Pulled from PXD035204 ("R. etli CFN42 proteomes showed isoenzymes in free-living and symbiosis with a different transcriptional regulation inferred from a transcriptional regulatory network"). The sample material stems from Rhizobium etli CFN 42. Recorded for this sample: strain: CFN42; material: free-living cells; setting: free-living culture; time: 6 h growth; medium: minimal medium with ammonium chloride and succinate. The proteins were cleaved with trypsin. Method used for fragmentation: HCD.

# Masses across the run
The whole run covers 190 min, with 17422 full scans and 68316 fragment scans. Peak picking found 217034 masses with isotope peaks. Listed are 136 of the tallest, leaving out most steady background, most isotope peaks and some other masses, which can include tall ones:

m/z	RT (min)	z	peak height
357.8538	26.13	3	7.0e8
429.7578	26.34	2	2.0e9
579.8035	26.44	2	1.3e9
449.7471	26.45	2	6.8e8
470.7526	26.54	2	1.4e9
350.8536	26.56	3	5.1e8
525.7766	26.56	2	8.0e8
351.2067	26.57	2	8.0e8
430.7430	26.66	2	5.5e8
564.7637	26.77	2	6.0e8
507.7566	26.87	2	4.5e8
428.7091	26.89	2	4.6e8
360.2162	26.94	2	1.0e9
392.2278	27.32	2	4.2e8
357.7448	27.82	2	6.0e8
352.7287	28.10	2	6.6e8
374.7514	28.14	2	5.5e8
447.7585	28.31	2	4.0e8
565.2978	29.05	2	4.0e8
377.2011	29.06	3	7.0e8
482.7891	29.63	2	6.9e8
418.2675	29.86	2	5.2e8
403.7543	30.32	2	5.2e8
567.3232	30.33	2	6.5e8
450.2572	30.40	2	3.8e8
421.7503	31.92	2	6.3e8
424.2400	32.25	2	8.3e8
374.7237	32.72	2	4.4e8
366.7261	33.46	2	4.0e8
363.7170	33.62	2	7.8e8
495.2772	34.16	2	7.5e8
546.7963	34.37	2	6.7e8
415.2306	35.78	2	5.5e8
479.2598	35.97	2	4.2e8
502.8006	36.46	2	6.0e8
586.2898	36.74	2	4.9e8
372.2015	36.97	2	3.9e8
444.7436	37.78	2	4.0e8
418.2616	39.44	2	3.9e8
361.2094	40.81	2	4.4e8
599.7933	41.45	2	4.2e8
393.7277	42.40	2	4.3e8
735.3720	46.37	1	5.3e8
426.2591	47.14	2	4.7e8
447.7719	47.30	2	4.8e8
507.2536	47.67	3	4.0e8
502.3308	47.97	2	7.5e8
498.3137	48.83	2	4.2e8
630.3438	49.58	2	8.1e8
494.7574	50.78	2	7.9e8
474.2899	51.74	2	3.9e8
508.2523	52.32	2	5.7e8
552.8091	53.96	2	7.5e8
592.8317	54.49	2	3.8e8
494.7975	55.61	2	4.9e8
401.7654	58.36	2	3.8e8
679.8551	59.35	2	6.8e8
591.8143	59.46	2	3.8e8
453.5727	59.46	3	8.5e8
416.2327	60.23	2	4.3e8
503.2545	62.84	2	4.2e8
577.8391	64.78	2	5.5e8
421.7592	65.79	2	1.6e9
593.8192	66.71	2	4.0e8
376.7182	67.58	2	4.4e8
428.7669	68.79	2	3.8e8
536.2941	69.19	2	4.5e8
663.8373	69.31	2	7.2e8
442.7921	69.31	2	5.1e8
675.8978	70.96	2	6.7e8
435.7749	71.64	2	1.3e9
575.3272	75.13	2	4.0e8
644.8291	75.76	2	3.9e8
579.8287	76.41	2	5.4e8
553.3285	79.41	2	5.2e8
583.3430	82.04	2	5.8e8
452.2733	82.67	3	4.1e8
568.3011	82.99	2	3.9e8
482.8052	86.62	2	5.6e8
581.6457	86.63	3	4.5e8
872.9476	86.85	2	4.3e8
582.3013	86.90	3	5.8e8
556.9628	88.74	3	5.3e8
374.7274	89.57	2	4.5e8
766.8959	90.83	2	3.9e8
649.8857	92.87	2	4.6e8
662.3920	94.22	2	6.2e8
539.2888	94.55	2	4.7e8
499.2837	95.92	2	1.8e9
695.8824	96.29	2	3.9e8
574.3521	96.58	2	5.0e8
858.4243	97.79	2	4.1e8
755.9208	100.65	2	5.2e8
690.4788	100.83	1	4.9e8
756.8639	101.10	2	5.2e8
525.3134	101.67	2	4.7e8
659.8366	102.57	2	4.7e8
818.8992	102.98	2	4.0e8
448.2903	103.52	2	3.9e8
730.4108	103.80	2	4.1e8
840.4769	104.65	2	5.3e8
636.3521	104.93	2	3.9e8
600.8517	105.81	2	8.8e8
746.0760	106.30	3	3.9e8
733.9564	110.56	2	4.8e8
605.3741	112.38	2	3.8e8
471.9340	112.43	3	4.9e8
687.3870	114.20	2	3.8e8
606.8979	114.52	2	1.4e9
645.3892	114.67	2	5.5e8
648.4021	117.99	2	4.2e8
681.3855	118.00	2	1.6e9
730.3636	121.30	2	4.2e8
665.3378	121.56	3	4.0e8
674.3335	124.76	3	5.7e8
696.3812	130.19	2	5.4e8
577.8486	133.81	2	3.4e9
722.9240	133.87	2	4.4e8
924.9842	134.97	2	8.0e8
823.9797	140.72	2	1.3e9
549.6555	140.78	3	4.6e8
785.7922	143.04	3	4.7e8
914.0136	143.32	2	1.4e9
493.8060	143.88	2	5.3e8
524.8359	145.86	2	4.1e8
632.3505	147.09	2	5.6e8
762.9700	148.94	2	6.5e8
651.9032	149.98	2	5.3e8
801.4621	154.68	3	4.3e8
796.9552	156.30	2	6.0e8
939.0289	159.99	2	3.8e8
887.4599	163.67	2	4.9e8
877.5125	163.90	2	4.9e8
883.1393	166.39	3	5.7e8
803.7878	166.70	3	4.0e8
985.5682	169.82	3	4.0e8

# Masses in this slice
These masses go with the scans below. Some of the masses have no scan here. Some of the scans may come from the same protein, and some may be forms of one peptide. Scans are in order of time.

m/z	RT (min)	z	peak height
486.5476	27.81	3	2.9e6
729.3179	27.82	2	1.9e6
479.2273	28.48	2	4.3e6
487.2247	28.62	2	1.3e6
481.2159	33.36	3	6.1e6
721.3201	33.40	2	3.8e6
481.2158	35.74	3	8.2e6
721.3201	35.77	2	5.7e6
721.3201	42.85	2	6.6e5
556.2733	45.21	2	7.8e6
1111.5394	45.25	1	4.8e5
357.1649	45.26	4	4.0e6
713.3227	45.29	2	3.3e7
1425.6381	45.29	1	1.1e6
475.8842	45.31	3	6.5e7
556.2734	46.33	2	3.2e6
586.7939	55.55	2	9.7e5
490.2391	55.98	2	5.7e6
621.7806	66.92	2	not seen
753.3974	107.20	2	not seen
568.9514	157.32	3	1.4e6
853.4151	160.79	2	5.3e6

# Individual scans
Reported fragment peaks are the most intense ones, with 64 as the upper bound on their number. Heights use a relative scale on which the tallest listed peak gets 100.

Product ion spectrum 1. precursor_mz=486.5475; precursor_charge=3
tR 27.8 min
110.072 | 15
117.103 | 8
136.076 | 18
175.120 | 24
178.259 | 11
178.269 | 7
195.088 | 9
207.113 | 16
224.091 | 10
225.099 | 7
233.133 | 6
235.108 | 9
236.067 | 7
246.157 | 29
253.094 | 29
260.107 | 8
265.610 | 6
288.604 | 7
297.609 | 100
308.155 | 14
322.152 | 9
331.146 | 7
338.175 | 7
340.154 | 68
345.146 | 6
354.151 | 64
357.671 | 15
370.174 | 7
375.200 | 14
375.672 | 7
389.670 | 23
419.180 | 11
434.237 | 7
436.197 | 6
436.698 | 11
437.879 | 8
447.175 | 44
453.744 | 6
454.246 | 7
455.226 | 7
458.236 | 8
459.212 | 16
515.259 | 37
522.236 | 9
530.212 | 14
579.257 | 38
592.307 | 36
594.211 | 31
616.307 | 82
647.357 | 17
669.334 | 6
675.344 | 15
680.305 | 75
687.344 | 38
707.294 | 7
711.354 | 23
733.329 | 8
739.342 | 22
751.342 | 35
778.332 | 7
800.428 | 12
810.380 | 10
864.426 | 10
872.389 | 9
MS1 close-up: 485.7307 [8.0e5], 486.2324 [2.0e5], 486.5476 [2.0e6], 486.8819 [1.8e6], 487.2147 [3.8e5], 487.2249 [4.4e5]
Sequences that fit:
1. DHGHM(ox)LATGM(ox)EAR | 99%
Protein: Pyruvate dehydrogenase E1 component subunit alpha (pdhA1, Q2K8W7)
Peaks accounted for: imm(H) = 110.072 | y1 = 175.120 | internal HG = 195.088 | b4++ = 224.091 | a2 = 225.099 | y2 = 246.157 | b2 = 253.094 | b5-H2O++ = 288.604 | b5++ = 297.609 | b6-H2O++ = 345.146 | b6++ = 354.151 | y3 = 375.200 | b7++ = 389.670 | a4 = 419.180 | b4 = 447.175 | y4-CH4SO = 458.236 | y5-CH4SO = 515.259 | y4 = 522.236 | b5-CH4SO = 530.212 | y5 = 579.257 | b5 = 594.211 | y6-CH4SO = 616.307 | y6 = 680.305 | y7-CH4SO = 687.344 | b6 = 707.294 | y7-H2O = 733.329 | y7 = 751.342 | b7 = 778.332 | y8-CH4SO = 800.428 | y8 = 864.426

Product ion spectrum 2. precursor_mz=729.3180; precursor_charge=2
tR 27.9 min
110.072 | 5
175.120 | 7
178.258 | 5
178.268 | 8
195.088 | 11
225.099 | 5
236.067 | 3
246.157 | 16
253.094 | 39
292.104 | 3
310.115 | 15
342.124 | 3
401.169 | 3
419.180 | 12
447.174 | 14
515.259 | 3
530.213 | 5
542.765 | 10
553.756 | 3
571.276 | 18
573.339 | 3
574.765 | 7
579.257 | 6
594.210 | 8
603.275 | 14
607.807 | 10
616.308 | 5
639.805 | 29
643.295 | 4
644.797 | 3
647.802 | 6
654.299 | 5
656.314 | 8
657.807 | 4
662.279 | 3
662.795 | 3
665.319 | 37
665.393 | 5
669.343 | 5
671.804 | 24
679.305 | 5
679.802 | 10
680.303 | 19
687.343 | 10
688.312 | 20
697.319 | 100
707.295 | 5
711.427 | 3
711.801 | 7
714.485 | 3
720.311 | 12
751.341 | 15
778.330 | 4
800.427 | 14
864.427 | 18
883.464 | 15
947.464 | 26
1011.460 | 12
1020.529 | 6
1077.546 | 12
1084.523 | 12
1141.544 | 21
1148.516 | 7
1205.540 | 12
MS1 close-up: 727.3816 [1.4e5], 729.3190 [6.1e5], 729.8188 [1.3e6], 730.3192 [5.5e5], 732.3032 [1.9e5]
The same neutral mass as scan 1, in a different charge state and at about the same time. The peaks in common include that scan's b6, b7, y1, y2, y5, y6, y7 and y8.
Sequences that fit:
1. DHGHM(ox)LATGM(ox)EAR | 99%
Protein: Pyruvate dehydrogenase E1 component subunit alpha (pdhA1, Q2K8W7)
Peaks accounted for: imm(H) = 110.072 | y1 = 175.120 | a2 = 225.099 | y2 = 246.157 | b2 = 253.094 | b3-H2O = 292.104 | b3 = 310.115 | internal GHM(ox) = 342.124 | a4 = 419.180 | b4 = 447.174 | y5-CH4SO = 515.259 | b5-CH4SO = 530.213 | y10-CH4SO++ = 542.765 | y11-CH4SO++ = 571.276 | y10++ = 574.765 | y5 = 579.257 | b5 = 594.210 | y11++ = 603.275 | y6-CH4SO = 616.308 | y12-CH4SO++ = 639.805 | b6-CH4SO = 643.295 | y12-H2O++ = 662.795 | y12++ = 671.804 | y6 = 680.303 | y7-CH4SO = 687.343 | parent-CH4SO++ = 697.319 | b6 = 707.295 | parent-H2O++ = 720.311 | y7 = 751.341 | b7 = 778.330 | y8-CH4SO = 800.427 | y8 = 864.427 | y9-CH4SO = 947.464 | y9 = 1011.460 | y10-CH4SO = 1084.523 | y11-CH4SO = 1141.544 | y10 = 1148.516 | y11 = 1205.540

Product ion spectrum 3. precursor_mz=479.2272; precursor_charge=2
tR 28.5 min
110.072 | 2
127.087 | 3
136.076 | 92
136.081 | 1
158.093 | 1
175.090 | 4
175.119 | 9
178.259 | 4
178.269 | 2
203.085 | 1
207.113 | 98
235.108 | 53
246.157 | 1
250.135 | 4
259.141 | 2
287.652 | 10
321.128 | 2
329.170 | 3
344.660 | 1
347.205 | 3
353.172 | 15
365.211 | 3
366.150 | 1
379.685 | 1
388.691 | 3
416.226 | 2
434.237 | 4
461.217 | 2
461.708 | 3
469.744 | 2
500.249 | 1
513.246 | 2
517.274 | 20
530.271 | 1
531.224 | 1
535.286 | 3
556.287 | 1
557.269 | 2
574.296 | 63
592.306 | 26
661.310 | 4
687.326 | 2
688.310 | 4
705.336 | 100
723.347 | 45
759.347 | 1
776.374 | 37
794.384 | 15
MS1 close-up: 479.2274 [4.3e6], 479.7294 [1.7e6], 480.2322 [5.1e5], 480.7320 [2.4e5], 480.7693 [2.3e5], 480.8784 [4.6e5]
Sequences that fit:
1. YAMGTSTAR | 99%
Protein: Pyruvate dehydrogenase E1 component subunit alpha (pdhA1, Q2K8W7)
Peaks accounted for: imm(Y) = 136.076 | y1-NH3 = 158.093 | internal AM-CO = 175.090 | y1 = 175.119 | internal AM = 203.085 | a2 = 207.113 | b2 = 235.108 | y2 = 246.157 | y5-H2O++ = 259.141 | y6-H2O++ = 287.652 | y3 = 347.205 | y7-H2O++ = 353.172 | b3 = 366.150 | y8-H2O++ = 388.691 | y4-H2O = 416.226 | y4 = 434.237 | y5-H2O = 517.274 | y5 = 535.286 | y6-H2O = 574.296 | y6 = 592.306 | y7-H2O = 705.336 | y7 = 723.347 | y8-H2O = 776.374 | y8 = 794.384

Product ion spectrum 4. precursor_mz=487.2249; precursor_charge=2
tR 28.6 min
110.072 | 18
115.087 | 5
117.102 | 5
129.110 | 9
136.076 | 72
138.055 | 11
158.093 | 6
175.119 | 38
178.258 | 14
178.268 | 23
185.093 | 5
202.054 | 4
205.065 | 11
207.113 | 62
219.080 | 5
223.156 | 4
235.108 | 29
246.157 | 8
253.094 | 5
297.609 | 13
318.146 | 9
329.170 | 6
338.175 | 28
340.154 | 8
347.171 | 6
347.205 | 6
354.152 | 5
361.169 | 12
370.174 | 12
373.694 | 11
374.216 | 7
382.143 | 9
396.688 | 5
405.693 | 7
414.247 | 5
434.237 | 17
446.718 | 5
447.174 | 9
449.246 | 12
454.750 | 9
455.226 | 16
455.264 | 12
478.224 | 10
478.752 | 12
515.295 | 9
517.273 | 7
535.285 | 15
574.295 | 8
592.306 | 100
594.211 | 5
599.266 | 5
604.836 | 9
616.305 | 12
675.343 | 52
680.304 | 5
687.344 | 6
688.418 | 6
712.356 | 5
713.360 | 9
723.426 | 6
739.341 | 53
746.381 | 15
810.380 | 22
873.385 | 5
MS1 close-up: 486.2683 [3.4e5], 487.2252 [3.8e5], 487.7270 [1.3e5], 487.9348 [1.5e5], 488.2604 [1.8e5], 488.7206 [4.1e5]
Against scan 3, this peptide measures about 16.00 Da heavier. Shared peaks include scan 3's b2, y1, y2, y3, y4, y5 and y6. Moved by the same mass: that scan's b3 to 382.143, y7 to 739.341, y8 to 810.380.
Sequences that fit:
1. YAM(ox)GTSTAR | 99%
Protein: Pyruvate dehydrogenase E1 component subunit alpha (pdhA1, Q2K8W7)
Peaks accounted for: imm(Y) = 136.076 | y1-NH3 = 158.093 | y1 = 175.119 | internal M(ox)G = 205.065 | a2 = 207.113 | internal AM(ox) = 219.080 | b2 = 235.108 | y2 = 246.157 | b3-CH4SO = 318.146 | y7-CH4SO++ = 338.175 | y3 = 347.205 | a3 = 354.152 | y7-H2O++ = 361.169 | y7++ = 370.174 | y8-CH4SO++ = 373.694 | b3 = 382.143 | y8-H2O++ = 396.688 | y8++ = 405.693 | y4 = 434.237 | parent-CH4SO++ = 455.226 | parent-H2O++ = 478.224 | y5-H2O = 517.273 | y5 = 535.285 | y6-H2O = 574.295 | y6 = 592.306 | y7-CH4SO = 675.343 | y7 = 739.341 | y8-CH4SO = 746.381 | y8 = 810.380

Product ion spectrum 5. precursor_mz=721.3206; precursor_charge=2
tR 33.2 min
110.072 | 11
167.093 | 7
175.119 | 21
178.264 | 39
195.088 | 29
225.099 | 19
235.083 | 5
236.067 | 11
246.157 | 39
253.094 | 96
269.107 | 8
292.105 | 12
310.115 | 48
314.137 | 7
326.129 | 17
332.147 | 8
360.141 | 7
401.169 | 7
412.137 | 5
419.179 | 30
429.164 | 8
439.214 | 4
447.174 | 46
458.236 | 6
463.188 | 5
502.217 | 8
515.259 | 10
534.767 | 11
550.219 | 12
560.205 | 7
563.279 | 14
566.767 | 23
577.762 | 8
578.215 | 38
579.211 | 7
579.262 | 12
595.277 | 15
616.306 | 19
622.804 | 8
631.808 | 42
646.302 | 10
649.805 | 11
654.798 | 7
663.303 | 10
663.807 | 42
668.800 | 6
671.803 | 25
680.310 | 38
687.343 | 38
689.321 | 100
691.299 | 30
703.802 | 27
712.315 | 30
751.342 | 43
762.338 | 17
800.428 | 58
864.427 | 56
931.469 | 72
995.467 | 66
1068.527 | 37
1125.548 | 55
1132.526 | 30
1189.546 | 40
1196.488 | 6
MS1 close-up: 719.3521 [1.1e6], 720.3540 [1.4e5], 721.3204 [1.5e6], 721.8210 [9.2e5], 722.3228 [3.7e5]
Compared with scan 1, this peptide measures about 15.99 Da lighter. Shared peaks include scan 1's b2, b4, y1, y2, y5, y6, y7 and y8. Shifted by that mass: that scan's b5 to 578.215, b6 to 691.299, b7 to 762.338.
Sequences that fit:
1. DHGHMLATGM(ox)EAR | 99%
Protein: Pyruvate dehydrogenase E1 component subunit alpha (pdhA1, Q2K8W7)
Peaks accounted for: imm(H) = 110.072 | internal HG-CO = 167.093 | y1 = 175.119 | internal HG = 195.088 | a2 = 225.099 | b2-H2O = 235.083 | y2 = 246.157 | b2 = 253.094 | internal HM = 269.107 | b3-H2O = 292.105 | b3 = 310.115 | internal GHM = 326.129 | internal HGH = 332.147 | a4 = 419.179 | b4-H2O = 429.164 | internal GHML = 439.214 | b4 = 447.174 | y4-CH4SO = 458.236 | internal HGHM = 463.188 | y5-CH4SO = 515.259 | y10-CH4SO++ = 534.767 | a5 = 550.219 | b5-H2O = 560.205 | y11-CH4SO++ = 563.279 | y10++ = 566.767 | b5 = 578.215 | y5 = 579.262 | y11++ = 595.277 | y6-CH4SO = 616.306 | y12-CH4SO++ = 631.808 | y12-H2O++ = 654.798 | a6 = 663.303 | y12++ = 663.807 | y6 = 680.310 | y7-CH4SO = 687.343 | parent-CH4SO++ = 689.321 | b6 = 691.299 | parent-H2O++ = 712.315 | y7 = 751.342 | b7 = 762.338 | y8-CH4SO = 800.428 | y8 = 864.427 | y9-CH4SO = 931.469 | y9 = 995.467 | y10-CH4SO = 1068.527 | y11-CH4SO = 1125.548 | y10 = 1132.526 | y11 = 1189.546 | b11 = 1196.488

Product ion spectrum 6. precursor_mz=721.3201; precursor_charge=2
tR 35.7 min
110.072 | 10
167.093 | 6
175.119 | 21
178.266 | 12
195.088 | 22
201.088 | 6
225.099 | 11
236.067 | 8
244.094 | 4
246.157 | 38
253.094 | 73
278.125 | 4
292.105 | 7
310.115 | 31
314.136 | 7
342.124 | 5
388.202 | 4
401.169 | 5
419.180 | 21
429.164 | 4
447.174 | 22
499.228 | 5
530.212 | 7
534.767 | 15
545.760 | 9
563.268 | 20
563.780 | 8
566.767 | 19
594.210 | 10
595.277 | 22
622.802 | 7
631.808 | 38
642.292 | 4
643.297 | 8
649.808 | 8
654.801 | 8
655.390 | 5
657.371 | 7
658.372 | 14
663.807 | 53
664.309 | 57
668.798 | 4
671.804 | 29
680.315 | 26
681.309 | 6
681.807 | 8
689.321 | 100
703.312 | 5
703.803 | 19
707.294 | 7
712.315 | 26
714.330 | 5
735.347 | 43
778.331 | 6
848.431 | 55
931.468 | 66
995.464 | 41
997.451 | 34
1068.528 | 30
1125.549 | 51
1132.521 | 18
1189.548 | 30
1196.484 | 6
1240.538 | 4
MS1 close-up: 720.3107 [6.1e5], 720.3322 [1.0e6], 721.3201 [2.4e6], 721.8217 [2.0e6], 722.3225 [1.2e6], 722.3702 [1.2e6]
Same precursor as scan 5, but 2 min later. A modification may sit on another residue here, which would move the fragments between the two sites. Shared peaks include that scan's y1, y2, y9, y10, y10++, y11, y11++ and y12++.
Sequences that fit:
1. DHGHM(ox)LATGMEAR | 99%
Protein: Pyruvate dehydrogenase E1 component subunit alpha (pdhA1, Q2K8W7)
Peaks accounted for: imm(H) = 110.072 | internal HG-CO = 167.093 | y1 = 175.119 | internal HG = 195.088 | internal EA = 201.088 | a2 = 225.099 | y2 = 246.157 | b2 = 253.094 | b3-H2O = 292.105 | b3 = 310.115 | internal GHM(ox) = 342.124 | a4 = 419.180 | b4-H2O = 429.164 | b4 = 447.174 | b5-CH4SO = 530.212 | y10-CH4SO++ = 534.767 | y10++ = 566.767 | b5 = 594.210 | y11++ = 595.277 | y12-CH4SO++ = 631.808 | b6-CH4SO = 643.297 | y12-H2O++ = 654.801 | y12++ = 663.807 | y6 = 664.309 | parent-CH4SO++ = 689.321 | b6 = 707.294 | parent-H2O++ = 712.315 | b7-CH4SO = 714.330 | y7 = 735.347 | b7 = 778.331 | y8 = 848.431 | y9-CH4SO = 931.468 | y9 = 995.464 | y10-CH4SO = 1068.528 | y11-CH4SO = 1125.549 | y10 = 1132.521 | y11 = 1189.548 | b11 = 1196.484

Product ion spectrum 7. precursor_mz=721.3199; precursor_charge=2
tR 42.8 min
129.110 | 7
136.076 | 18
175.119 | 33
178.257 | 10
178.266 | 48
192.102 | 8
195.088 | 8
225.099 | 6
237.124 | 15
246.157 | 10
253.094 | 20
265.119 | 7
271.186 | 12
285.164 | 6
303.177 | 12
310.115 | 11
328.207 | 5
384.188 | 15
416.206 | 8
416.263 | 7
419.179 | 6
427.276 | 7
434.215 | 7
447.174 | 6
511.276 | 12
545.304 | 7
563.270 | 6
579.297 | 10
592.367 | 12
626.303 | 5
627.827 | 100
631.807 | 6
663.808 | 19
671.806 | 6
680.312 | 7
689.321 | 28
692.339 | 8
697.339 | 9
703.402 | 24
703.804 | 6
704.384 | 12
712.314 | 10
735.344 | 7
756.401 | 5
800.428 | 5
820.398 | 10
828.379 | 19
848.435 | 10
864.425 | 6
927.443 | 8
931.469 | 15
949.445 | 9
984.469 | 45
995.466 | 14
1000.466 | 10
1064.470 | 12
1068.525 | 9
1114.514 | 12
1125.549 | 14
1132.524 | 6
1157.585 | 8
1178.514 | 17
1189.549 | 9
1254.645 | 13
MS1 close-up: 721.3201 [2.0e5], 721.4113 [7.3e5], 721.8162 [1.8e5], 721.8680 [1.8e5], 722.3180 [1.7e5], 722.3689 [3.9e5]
The same precursor as scan 6, but 7 min later. Shared peaks include scan 6's y1, y2, y7, y8, y9, y10, y11 and y12++.
Sequences that fit:
1. DHGHM(ox)LATGMEAR | 85%
2. DHGHMLATGM(ox)EAR | 10%
Protein: Pyruvate dehydrogenase E1 component subunit alpha (pdhA1, Q2K8W7)
Fragments explained for the leading candidate: y1 = 175.119 | a2 = 225.099 | y2 = 246.157 | b2 = 253.094 | b3 = 310.115 | y8-NH3++ = 416.206 | a4 = 419.179 | b4 = 447.174 | y12-CH4SO++ = 631.807 | y12++ = 663.808 | parent-CH4SO++ = 689.321 | parent-H2O++ = 712.314 | y7 = 735.344 | y8 = 848.435 | y9-CH4SO = 931.469 | y9 = 995.466 | y10-CH4SO = 1068.525 | y10-H2O = 1114.514 | y11-CH4SO = 1125.549 | y10 = 1132.524 | y11 = 1189.549

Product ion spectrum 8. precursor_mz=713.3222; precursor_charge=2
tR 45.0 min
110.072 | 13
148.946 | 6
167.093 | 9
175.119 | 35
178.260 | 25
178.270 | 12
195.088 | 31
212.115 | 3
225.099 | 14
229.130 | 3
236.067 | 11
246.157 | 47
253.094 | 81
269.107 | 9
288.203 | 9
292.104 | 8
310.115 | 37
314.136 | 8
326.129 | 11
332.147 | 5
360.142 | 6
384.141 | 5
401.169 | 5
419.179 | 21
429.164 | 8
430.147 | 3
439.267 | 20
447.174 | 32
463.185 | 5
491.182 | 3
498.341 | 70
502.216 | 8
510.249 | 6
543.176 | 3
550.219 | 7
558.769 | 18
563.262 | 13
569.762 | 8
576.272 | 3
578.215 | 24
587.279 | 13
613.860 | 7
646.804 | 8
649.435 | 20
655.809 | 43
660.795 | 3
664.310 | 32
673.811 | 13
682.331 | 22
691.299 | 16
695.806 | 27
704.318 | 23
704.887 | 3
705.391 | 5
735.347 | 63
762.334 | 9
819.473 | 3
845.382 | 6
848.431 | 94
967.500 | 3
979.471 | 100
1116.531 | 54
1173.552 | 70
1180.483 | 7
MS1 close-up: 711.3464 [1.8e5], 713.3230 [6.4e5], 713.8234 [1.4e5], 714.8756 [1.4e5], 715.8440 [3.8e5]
Relative to scan 7, this peptide measures about 16.00 Da lighter. The peaks in common include that scan's b2, b3, b4, y1, y2, y7 and y8. Shifted by that mass, divided by the ion's charge: scan 7's y9 to 979.471, y10 to 1116.531, y11 to 1173.552, y12++ to 655.809.
Sequences that fit:
1. DHGHMLATGMEAR | 99%
Protein: Pyruvate dehydrogenase E1 component subunit alpha (pdhA1, Q2K8W7)
Peaks accounted for: imm(H) = 110.072 | internal HG-CO = 167.093 | y1 = 175.119 | internal HG = 195.088 | a2 = 225.099 | y2-NH3 = 229.130 | y2 = 246.157 | b2 = 253.094 | internal HM = 269.107 | b3-H2O = 292.104 | b3 = 310.115 | internal GHM = 326.129 | internal HGH = 332.147 | a4 = 419.179 | b4-H2O = 429.164 | b4 = 447.174 | internal HGHM = 463.185 | a5 = 550.219 | y10++ = 558.769 | y5 = 563.262 | b5 = 578.215 | y11++ = 587.279 | y12-H2O++ = 646.804 | y12++ = 655.809 | y6 = 664.310 | b6 = 691.299 | parent-H2O++ = 704.318 | y7 = 735.347 | b7 = 762.334 | y8 = 848.431 | y9 = 979.471 | y10 = 1116.531 | y11 = 1173.552 | b11 = 1180.483

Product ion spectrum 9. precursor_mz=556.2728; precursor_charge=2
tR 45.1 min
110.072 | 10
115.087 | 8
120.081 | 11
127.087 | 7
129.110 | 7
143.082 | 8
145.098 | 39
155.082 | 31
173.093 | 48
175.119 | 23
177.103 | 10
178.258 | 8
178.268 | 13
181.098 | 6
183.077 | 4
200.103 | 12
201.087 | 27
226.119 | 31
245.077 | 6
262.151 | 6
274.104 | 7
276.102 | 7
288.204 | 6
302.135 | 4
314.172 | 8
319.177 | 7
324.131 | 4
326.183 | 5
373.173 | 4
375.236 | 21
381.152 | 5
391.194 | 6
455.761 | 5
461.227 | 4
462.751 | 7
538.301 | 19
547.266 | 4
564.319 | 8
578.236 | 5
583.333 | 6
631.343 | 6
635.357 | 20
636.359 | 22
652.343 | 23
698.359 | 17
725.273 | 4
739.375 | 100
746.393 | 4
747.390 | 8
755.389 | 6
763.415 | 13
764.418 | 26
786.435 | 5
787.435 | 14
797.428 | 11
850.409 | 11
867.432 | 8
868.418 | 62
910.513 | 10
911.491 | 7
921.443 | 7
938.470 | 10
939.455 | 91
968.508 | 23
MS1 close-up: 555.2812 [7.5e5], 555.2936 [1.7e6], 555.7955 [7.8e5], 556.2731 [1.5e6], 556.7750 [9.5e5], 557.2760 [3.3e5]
Sequences that fit:
1. ATAQ(deam)SNYSLR | 99%
Protein: Pyruvate dehydrogenase E1 component subunit alpha (pdhA1, Q2K8W7)
Peaks accounted for: a2 = 145.098 | b2-H2O = 155.082 | b2 = 173.093 | y1 = 175.119 | internal AQ(deam) = 201.087 | b3-H2O = 226.119 | y2 = 288.204 | internal TAQ(deam) = 302.135 | b4 = 373.173 | y3 = 375.236 | y8-H2O++ = 461.227 | y4 = 538.301 | parent-H2O++ = 547.266 | y5 = 652.343 | y6 = 739.375 | y7-H2O = 850.409 | y7 = 868.418 | y8-H2O = 921.443 | y8 = 939.455

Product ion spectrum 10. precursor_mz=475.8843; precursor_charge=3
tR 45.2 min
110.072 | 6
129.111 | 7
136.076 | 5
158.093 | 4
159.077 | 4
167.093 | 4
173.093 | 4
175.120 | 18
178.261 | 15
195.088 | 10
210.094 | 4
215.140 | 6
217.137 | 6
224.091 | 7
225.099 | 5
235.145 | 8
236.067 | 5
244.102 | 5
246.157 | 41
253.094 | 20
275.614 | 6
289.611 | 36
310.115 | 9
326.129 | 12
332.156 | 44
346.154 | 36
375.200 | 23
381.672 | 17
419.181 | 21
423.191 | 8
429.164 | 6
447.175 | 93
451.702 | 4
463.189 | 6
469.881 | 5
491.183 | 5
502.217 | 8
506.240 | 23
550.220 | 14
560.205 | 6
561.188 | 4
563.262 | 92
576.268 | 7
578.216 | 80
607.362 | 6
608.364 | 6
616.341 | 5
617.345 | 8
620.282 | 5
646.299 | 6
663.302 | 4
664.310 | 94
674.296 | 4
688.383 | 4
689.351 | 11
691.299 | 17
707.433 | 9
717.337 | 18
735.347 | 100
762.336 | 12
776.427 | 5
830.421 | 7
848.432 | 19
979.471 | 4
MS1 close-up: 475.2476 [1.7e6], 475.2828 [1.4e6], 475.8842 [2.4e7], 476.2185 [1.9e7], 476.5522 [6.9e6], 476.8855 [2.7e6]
Same neutral mass as scan 8, at another charge and at about the same time. The peaks in common include that scan's b7, y1, y2, y5, y6, y7, y8 and y9.
Sequences that fit:
1. DHGHMLATGMEAR | 99%
Protein: Pyruvate dehydrogenase E1 component subunit alpha (pdhA1, Q2K8W7)
Peaks accounted for: imm(H) = 110.072 | y1-NH3 = 158.093 | internal TG = 159.077 | internal HG-CO = 167.093 | internal AT = 173.093 | y1 = 175.120 | internal HG = 195.088 | b4++ = 224.091 | a2 = 225.099 | y2 = 246.157 | b2 = 253.094 | b5++ = 289.611 | b3 = 310.115 | internal GHM = 326.129 | b6++ = 346.154 | y3 = 375.200 | b7++ = 381.672 | a4 = 419.181 | b8-H2O++ = 423.191 | b4-H2O = 429.164 | b4 = 447.175 | b9-H2O++ = 451.702 | internal HGHM = 463.189 | parent-H2O+++ = 469.881 | y4 = 506.240 | a5 = 550.220 | b5-H2O = 560.205 | y5 = 563.262 | b5 = 578.216 | y6-H2O = 646.299 | a6 = 663.302 | y6 = 664.310 | b6 = 691.299 | y7-H2O = 717.337 | y7 = 735.347 | b7 = 762.336 | y8-H2O = 830.421 | y8 = 848.432 | y9 = 979.471

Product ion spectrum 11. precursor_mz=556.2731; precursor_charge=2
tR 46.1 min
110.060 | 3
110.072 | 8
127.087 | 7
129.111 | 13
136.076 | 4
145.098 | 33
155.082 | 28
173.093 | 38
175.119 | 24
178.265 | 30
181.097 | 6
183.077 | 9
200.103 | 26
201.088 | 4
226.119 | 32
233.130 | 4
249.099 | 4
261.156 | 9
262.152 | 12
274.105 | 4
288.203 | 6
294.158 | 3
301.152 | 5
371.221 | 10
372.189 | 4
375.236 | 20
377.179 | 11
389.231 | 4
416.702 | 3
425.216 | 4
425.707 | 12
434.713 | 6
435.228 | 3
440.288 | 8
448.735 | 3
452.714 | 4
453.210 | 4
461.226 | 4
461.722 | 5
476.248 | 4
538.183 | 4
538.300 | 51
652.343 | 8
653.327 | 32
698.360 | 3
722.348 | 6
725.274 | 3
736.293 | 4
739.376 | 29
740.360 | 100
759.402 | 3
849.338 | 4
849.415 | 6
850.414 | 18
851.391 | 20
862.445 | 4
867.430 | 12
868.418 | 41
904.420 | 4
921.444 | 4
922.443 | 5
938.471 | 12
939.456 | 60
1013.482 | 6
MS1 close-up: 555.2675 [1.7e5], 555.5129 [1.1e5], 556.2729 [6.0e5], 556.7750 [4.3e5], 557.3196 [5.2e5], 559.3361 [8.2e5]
Same precursor as scan 9. A modification may sit on another residue here, which would move the fragments between the two sites. Shared peaks include that scan's b2, y1, y2, y3, y4, y7 and y8.
Sequences that fit:
1. ATAQSN(deam)YSLR | 99%
Protein: Pyruvate dehydrogenase E1 component subunit alpha (pdhA1, Q2K8W7)
Peaks accounted for: imm(Y) = 136.076 | a2 = 145.098 | b2-H2O = 155.082 | b2 = 173.093 | y1 = 175.119 | internal AQ = 200.103 | b3-H2O = 226.119 | y2 = 288.203 | internal TAQ = 301.152 | b4 = 372.189 | y3 = 375.236 | y7-H2O++ = 425.707 | y7++ = 434.713 | y8-H2O++ = 461.226 | y8-NH3++ = 461.722 | y4 = 538.300 | y5 = 653.327 | y6-H2O = 722.348 | y6 = 740.360 | y7-H2O = 850.414 | y7-NH3 = 851.391 | y7 = 868.418 | y8-H2O = 921.444 | y8 = 939.456

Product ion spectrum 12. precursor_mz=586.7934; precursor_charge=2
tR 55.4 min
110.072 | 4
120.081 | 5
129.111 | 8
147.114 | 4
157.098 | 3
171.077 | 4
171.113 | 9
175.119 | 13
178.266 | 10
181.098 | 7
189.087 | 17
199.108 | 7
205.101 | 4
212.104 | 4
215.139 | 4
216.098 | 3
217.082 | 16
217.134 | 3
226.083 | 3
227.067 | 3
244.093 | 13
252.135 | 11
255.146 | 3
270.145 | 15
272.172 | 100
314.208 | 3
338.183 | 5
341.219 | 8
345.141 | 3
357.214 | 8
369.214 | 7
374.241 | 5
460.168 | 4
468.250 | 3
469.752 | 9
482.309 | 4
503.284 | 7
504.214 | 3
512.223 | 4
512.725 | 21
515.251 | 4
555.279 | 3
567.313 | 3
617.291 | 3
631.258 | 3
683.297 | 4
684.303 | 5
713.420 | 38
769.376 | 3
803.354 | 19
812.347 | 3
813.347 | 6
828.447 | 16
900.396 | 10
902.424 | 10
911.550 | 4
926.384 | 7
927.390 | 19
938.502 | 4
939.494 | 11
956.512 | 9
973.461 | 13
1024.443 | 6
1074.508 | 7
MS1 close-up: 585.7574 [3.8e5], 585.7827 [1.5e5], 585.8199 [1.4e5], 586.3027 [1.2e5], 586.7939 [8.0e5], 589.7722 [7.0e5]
Sequences that fit:
1. SEQDPIEQVK | 99%
Protein: Pyruvate dehydrogenase E1 component subunit alpha (pdhA1, Q2K8W7)
Peaks accounted for: y1 = 147.114 | a2 = 189.087 | b2 = 217.082 | b3 = 345.141 | y6++ = 357.214 | y3 = 374.241 | b4 = 460.168 | internal PIEQ = 468.250 | y8-H2O++ = 469.752 | y4 = 503.284 | internal PIEQV = 567.313 | y6 = 713.420 | y7 = 828.447 | y8-H2O = 938.502 | y8 = 956.512

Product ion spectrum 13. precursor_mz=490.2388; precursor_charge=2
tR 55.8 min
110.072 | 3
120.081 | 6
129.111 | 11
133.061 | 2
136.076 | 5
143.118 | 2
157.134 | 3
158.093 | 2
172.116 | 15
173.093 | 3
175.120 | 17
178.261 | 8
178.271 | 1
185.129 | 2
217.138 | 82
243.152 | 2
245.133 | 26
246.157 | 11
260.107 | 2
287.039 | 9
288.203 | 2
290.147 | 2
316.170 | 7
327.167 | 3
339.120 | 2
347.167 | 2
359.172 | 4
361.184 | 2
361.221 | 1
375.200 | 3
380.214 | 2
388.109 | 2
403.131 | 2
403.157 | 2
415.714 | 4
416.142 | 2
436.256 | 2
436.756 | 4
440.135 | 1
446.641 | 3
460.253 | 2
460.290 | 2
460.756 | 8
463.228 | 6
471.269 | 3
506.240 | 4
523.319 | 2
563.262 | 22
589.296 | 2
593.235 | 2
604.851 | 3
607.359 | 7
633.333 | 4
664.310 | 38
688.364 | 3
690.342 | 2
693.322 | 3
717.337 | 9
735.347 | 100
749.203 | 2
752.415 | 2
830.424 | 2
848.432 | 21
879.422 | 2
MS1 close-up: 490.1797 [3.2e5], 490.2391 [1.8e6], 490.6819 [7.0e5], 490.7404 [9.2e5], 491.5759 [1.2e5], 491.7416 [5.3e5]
Relative to scan 8, this peptide measures about 446.17 Da lighter. Recurring here: scan 8's y1, y2, y5, y6, y7 and y8. Shifted by that mass: scan 8's b6 to 245.133 (b2 here), b7 to 316.170 (b3 here).
Sequences that fit:
1. MLATGMEAR | 99%
Protein: Pyruvate dehydrogenase E1 component subunit alpha (pdhA1, Q2K8W7)
Peaks accounted for: internal LA-CO = 157.134 | y1-NH3 = 158.093 | internal AT = 173.093 | y1 = 175.120 | internal LA = 185.129 | a2 = 217.138 | b2 = 245.133 | y2 = 246.157 | b3 = 316.170 | y7-H2O++ = 359.172 | y3 = 375.200 | y8-H2O++ = 415.714 | y4 = 506.240 | y5 = 563.262 | y6 = 664.310 | y7-H2O = 717.337 | y7 = 735.347 | y8-H2O = 830.424 | y8 = 848.432

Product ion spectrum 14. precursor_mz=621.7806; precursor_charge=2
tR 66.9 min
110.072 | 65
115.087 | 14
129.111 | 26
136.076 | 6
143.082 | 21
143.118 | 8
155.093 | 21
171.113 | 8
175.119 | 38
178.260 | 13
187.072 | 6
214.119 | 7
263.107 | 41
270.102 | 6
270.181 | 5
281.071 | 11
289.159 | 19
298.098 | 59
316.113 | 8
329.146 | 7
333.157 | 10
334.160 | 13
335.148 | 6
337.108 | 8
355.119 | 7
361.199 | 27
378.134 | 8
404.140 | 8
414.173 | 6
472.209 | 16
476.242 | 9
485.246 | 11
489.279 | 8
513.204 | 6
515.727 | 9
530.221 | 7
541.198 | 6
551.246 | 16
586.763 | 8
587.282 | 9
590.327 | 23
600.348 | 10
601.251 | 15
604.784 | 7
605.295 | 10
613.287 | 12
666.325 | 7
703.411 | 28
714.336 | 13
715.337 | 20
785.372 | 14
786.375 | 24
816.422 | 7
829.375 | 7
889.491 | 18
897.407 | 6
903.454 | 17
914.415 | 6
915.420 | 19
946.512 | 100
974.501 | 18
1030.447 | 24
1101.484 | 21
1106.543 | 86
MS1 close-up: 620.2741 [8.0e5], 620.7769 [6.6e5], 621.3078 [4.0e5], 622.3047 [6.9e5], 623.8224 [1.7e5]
Sequences that fit:
1. AAADEALEHC(cam)R | 99%
Protein: Pyruvate dehydrogenase E1 component subunit alpha (pdhA1, Q2K8W7)
Peaks accounted for: imm(H) = 110.072 | a2 = 115.087 | b2 = 143.082 | y1 = 175.119 | b3 = 214.119 | internal ADE = 316.113 | b4 = 329.146 | y2 = 335.148 | y3 = 472.209 | y4 = 601.251 | y5 = 714.336 | y6 = 785.372 | y7 = 914.415
Likely interfering peptide: HC(cam)GWLTAATAR (2+), giving b2 = 298.098 | b3 = 355.119 | y5 = 489.279 | b4 = 541.198 | y6 = 590.327 | y7 = 703.411 | y8 = 889.491 | b8 = 897.407 | y9 = 946.512 | y10 = 1106.543

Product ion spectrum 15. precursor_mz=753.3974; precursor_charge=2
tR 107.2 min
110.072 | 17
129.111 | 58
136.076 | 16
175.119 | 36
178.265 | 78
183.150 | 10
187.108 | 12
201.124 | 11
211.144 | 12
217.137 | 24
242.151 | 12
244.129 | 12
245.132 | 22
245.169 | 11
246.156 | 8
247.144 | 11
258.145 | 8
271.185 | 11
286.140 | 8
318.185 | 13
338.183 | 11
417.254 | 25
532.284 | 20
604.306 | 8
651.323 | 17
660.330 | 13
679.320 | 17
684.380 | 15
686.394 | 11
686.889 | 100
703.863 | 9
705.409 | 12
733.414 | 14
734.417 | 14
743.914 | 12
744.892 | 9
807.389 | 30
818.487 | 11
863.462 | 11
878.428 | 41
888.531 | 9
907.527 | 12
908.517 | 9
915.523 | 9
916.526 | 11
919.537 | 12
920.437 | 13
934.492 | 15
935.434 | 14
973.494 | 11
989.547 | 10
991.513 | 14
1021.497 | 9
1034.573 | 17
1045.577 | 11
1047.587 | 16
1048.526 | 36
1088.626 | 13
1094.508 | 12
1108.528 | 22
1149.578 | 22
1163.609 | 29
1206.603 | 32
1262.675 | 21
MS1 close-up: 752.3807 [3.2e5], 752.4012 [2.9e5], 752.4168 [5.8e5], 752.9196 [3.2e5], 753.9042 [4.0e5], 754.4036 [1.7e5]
Sequences that fit:
1. VSLGTGLAFANHYR | 99%
Protein: Pyruvate dehydrogenase E1 component subunit alpha (pdhA1, Q2K8W7)
Peaks accounted for: imm(H) = 110.072 | imm(Y) = 136.076 | y1 = 175.119 | b2 = 187.108 | internal GLA = 242.151 | internal SLG = 258.145 | y2 = 338.183 | y13++ = 703.863 | y6 = 807.389 | y7 = 878.428 | y8 = 991.513 | y9 = 1048.526 | y10 = 1149.578 | y11 = 1206.603

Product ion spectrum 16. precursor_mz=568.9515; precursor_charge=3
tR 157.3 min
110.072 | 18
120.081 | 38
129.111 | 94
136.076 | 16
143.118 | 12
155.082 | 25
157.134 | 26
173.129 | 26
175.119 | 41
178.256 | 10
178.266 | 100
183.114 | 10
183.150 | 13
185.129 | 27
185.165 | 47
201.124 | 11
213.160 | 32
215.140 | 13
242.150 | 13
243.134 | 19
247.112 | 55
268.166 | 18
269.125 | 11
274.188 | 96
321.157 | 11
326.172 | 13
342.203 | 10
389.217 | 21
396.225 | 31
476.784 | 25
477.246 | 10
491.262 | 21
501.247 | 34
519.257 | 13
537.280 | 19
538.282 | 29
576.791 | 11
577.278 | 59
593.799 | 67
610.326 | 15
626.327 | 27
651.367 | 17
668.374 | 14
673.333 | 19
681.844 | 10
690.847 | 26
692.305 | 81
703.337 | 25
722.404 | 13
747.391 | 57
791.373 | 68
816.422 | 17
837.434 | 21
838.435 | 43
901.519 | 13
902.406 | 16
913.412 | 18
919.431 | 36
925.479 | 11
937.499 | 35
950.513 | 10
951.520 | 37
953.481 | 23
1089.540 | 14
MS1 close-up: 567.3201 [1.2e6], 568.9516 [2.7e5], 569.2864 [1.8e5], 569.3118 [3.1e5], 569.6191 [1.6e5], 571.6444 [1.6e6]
Sequences that fit:
1. GSGFGIPGIQVDGMDVR | 99%
Protein: Pyruvate dehydrogenase E1 component subunit alpha (pdhA1, Q2K8W7)
Peaks accounted for: imm(F) = 120.081 | y1 = 175.119 | internal GIP = 268.166 | y2 = 274.188 | y3 = 389.217 | internal PGIQ = 396.225 | a6 = 491.262 | b6-H2O = 501.247 | b6 = 519.257 | y5 = 577.278 | y11++ = 593.799 | internal PGIQVD = 610.326 | b8 = 673.333 | y6 = 692.305 | y7 = 791.373 | y8-NH3 = 902.406 | y8 = 919.431 | y10 = 1089.540

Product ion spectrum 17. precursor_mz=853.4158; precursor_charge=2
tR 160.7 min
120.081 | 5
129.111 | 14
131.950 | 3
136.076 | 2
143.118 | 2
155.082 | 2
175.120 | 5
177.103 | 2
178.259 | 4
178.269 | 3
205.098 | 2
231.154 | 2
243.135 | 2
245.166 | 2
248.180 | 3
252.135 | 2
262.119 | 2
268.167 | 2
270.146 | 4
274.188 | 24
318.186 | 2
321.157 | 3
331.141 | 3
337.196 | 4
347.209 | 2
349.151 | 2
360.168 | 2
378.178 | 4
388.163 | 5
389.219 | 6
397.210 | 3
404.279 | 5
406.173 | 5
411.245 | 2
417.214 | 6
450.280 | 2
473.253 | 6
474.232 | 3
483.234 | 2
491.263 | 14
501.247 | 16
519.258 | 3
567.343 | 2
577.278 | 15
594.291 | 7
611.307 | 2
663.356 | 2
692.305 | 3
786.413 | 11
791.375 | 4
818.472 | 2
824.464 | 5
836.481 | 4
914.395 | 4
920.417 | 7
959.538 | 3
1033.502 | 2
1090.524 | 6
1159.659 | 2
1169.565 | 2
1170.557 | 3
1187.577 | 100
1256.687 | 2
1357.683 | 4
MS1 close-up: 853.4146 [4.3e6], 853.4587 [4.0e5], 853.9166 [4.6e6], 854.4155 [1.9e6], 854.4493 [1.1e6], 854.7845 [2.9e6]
Relative to scan 16, this peptide measures about 0.98 Da heavier. Shared peaks include scan 16's b6, y1, y2, y3, y5, y6 and y7. Moved by the same mass, divided by the ion's charge: scan 16's y8 to 920.417, y10 to 1090.524, y11++ to 594.291.
Sequences that fit:
1. GSGFGIPGIQ(deam)VDGMDVR | 99%
Protein: Pyruvate dehydrogenase E1 component subunit alpha (pdhA1, Q2K8W7)
Peaks accounted for: imm(F) = 120.081 | internal PG = 155.082 | y1 = 175.120 | internal GF-CO = 177.103 | internal GF = 205.098 | internal IQ(deam) = 243.135 | internal GFG = 262.119 | internal GIP = 268.167 | y2 = 274.188 | a4 = 321.157 | b4-H2O = 331.141 | b4 = 349.151 | a5 = 378.178 | b5-H2O = 388.163 | y3 = 389.219 | internal PGIQ(deam) = 397.210 | b5 = 406.173 | a6 = 491.263 | b6-H2O = 501.247 | b6 = 519.258 | y5 = 577.278 | y11++ = 594.291 | internal PGIQ(deam)VD = 611.307 | y6 = 692.305 | b9 = 786.413 | y7 = 791.375 | y8 = 920.417 | y9 = 1033.502 | y10 = 1090.524 | y11-NH3 = 1170.557 | y11 = 1187.577 | y13 = 1357.683

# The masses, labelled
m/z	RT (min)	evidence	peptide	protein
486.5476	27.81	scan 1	DHGHM(ox)LATGM(ox)EAR	pdhA1
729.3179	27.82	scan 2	DHGHM(ox)LATGM(ox)EAR	pdhA1
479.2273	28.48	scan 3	YAMGTSTAR	pdhA1
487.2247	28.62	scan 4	YAM(ox)GTSTAR	pdhA1
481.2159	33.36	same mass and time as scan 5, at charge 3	DHGHMLATGM(ox)EAR	pdhA1
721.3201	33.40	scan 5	DHGHMLATGM(ox)EAR	pdhA1
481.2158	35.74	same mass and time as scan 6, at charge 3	DHGHM(ox)LATGMEAR	pdhA1
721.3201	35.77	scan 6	DHGHM(ox)LATGMEAR	pdhA1
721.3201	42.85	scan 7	DHGHM(ox)LATGMEAR (site uncertain)	pdhA1
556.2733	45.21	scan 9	ATAQ(deam)SNYSLR	pdhA1
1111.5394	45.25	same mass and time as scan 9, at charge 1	ATAQ(deam)SNYSLR	pdhA1
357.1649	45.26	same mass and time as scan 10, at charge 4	DHGHMLATGMEAR	pdhA1
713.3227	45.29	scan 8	DHGHMLATGMEAR	pdhA1
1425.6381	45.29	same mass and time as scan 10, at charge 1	DHGHMLATGMEAR	pdhA1
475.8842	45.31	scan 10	DHGHMLATGMEAR	pdhA1
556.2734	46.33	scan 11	ATAQSN(deam)YSLR	pdhA1
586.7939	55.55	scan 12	SEQDPIEQVK	pdhA1
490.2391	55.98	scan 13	MLATGMEAR	pdhA1
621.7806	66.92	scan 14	AAADEALEHC(cam)R	pdhA1
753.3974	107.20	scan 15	VSLGTGLAFANHYR	pdhA1
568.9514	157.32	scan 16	GSGFGIPGIQVDGMDVR	pdhA1
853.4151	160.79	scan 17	GSGFGIPGIQ(deam)VDGMDVR	pdhA1

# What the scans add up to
- Scans 1, 2, 3, 4, 5, 6, 7, 8, 9, 10, 11, 12, 13, 14, 15, 16 and 17: 8 peptides of Pyruvate dehydrogenase E1 component subunit alpha (pdhA1, Q2K8W7). These scans cover residues 95-107, 148-161, 204-239, 243-253 and 290-299 of its 348 residues.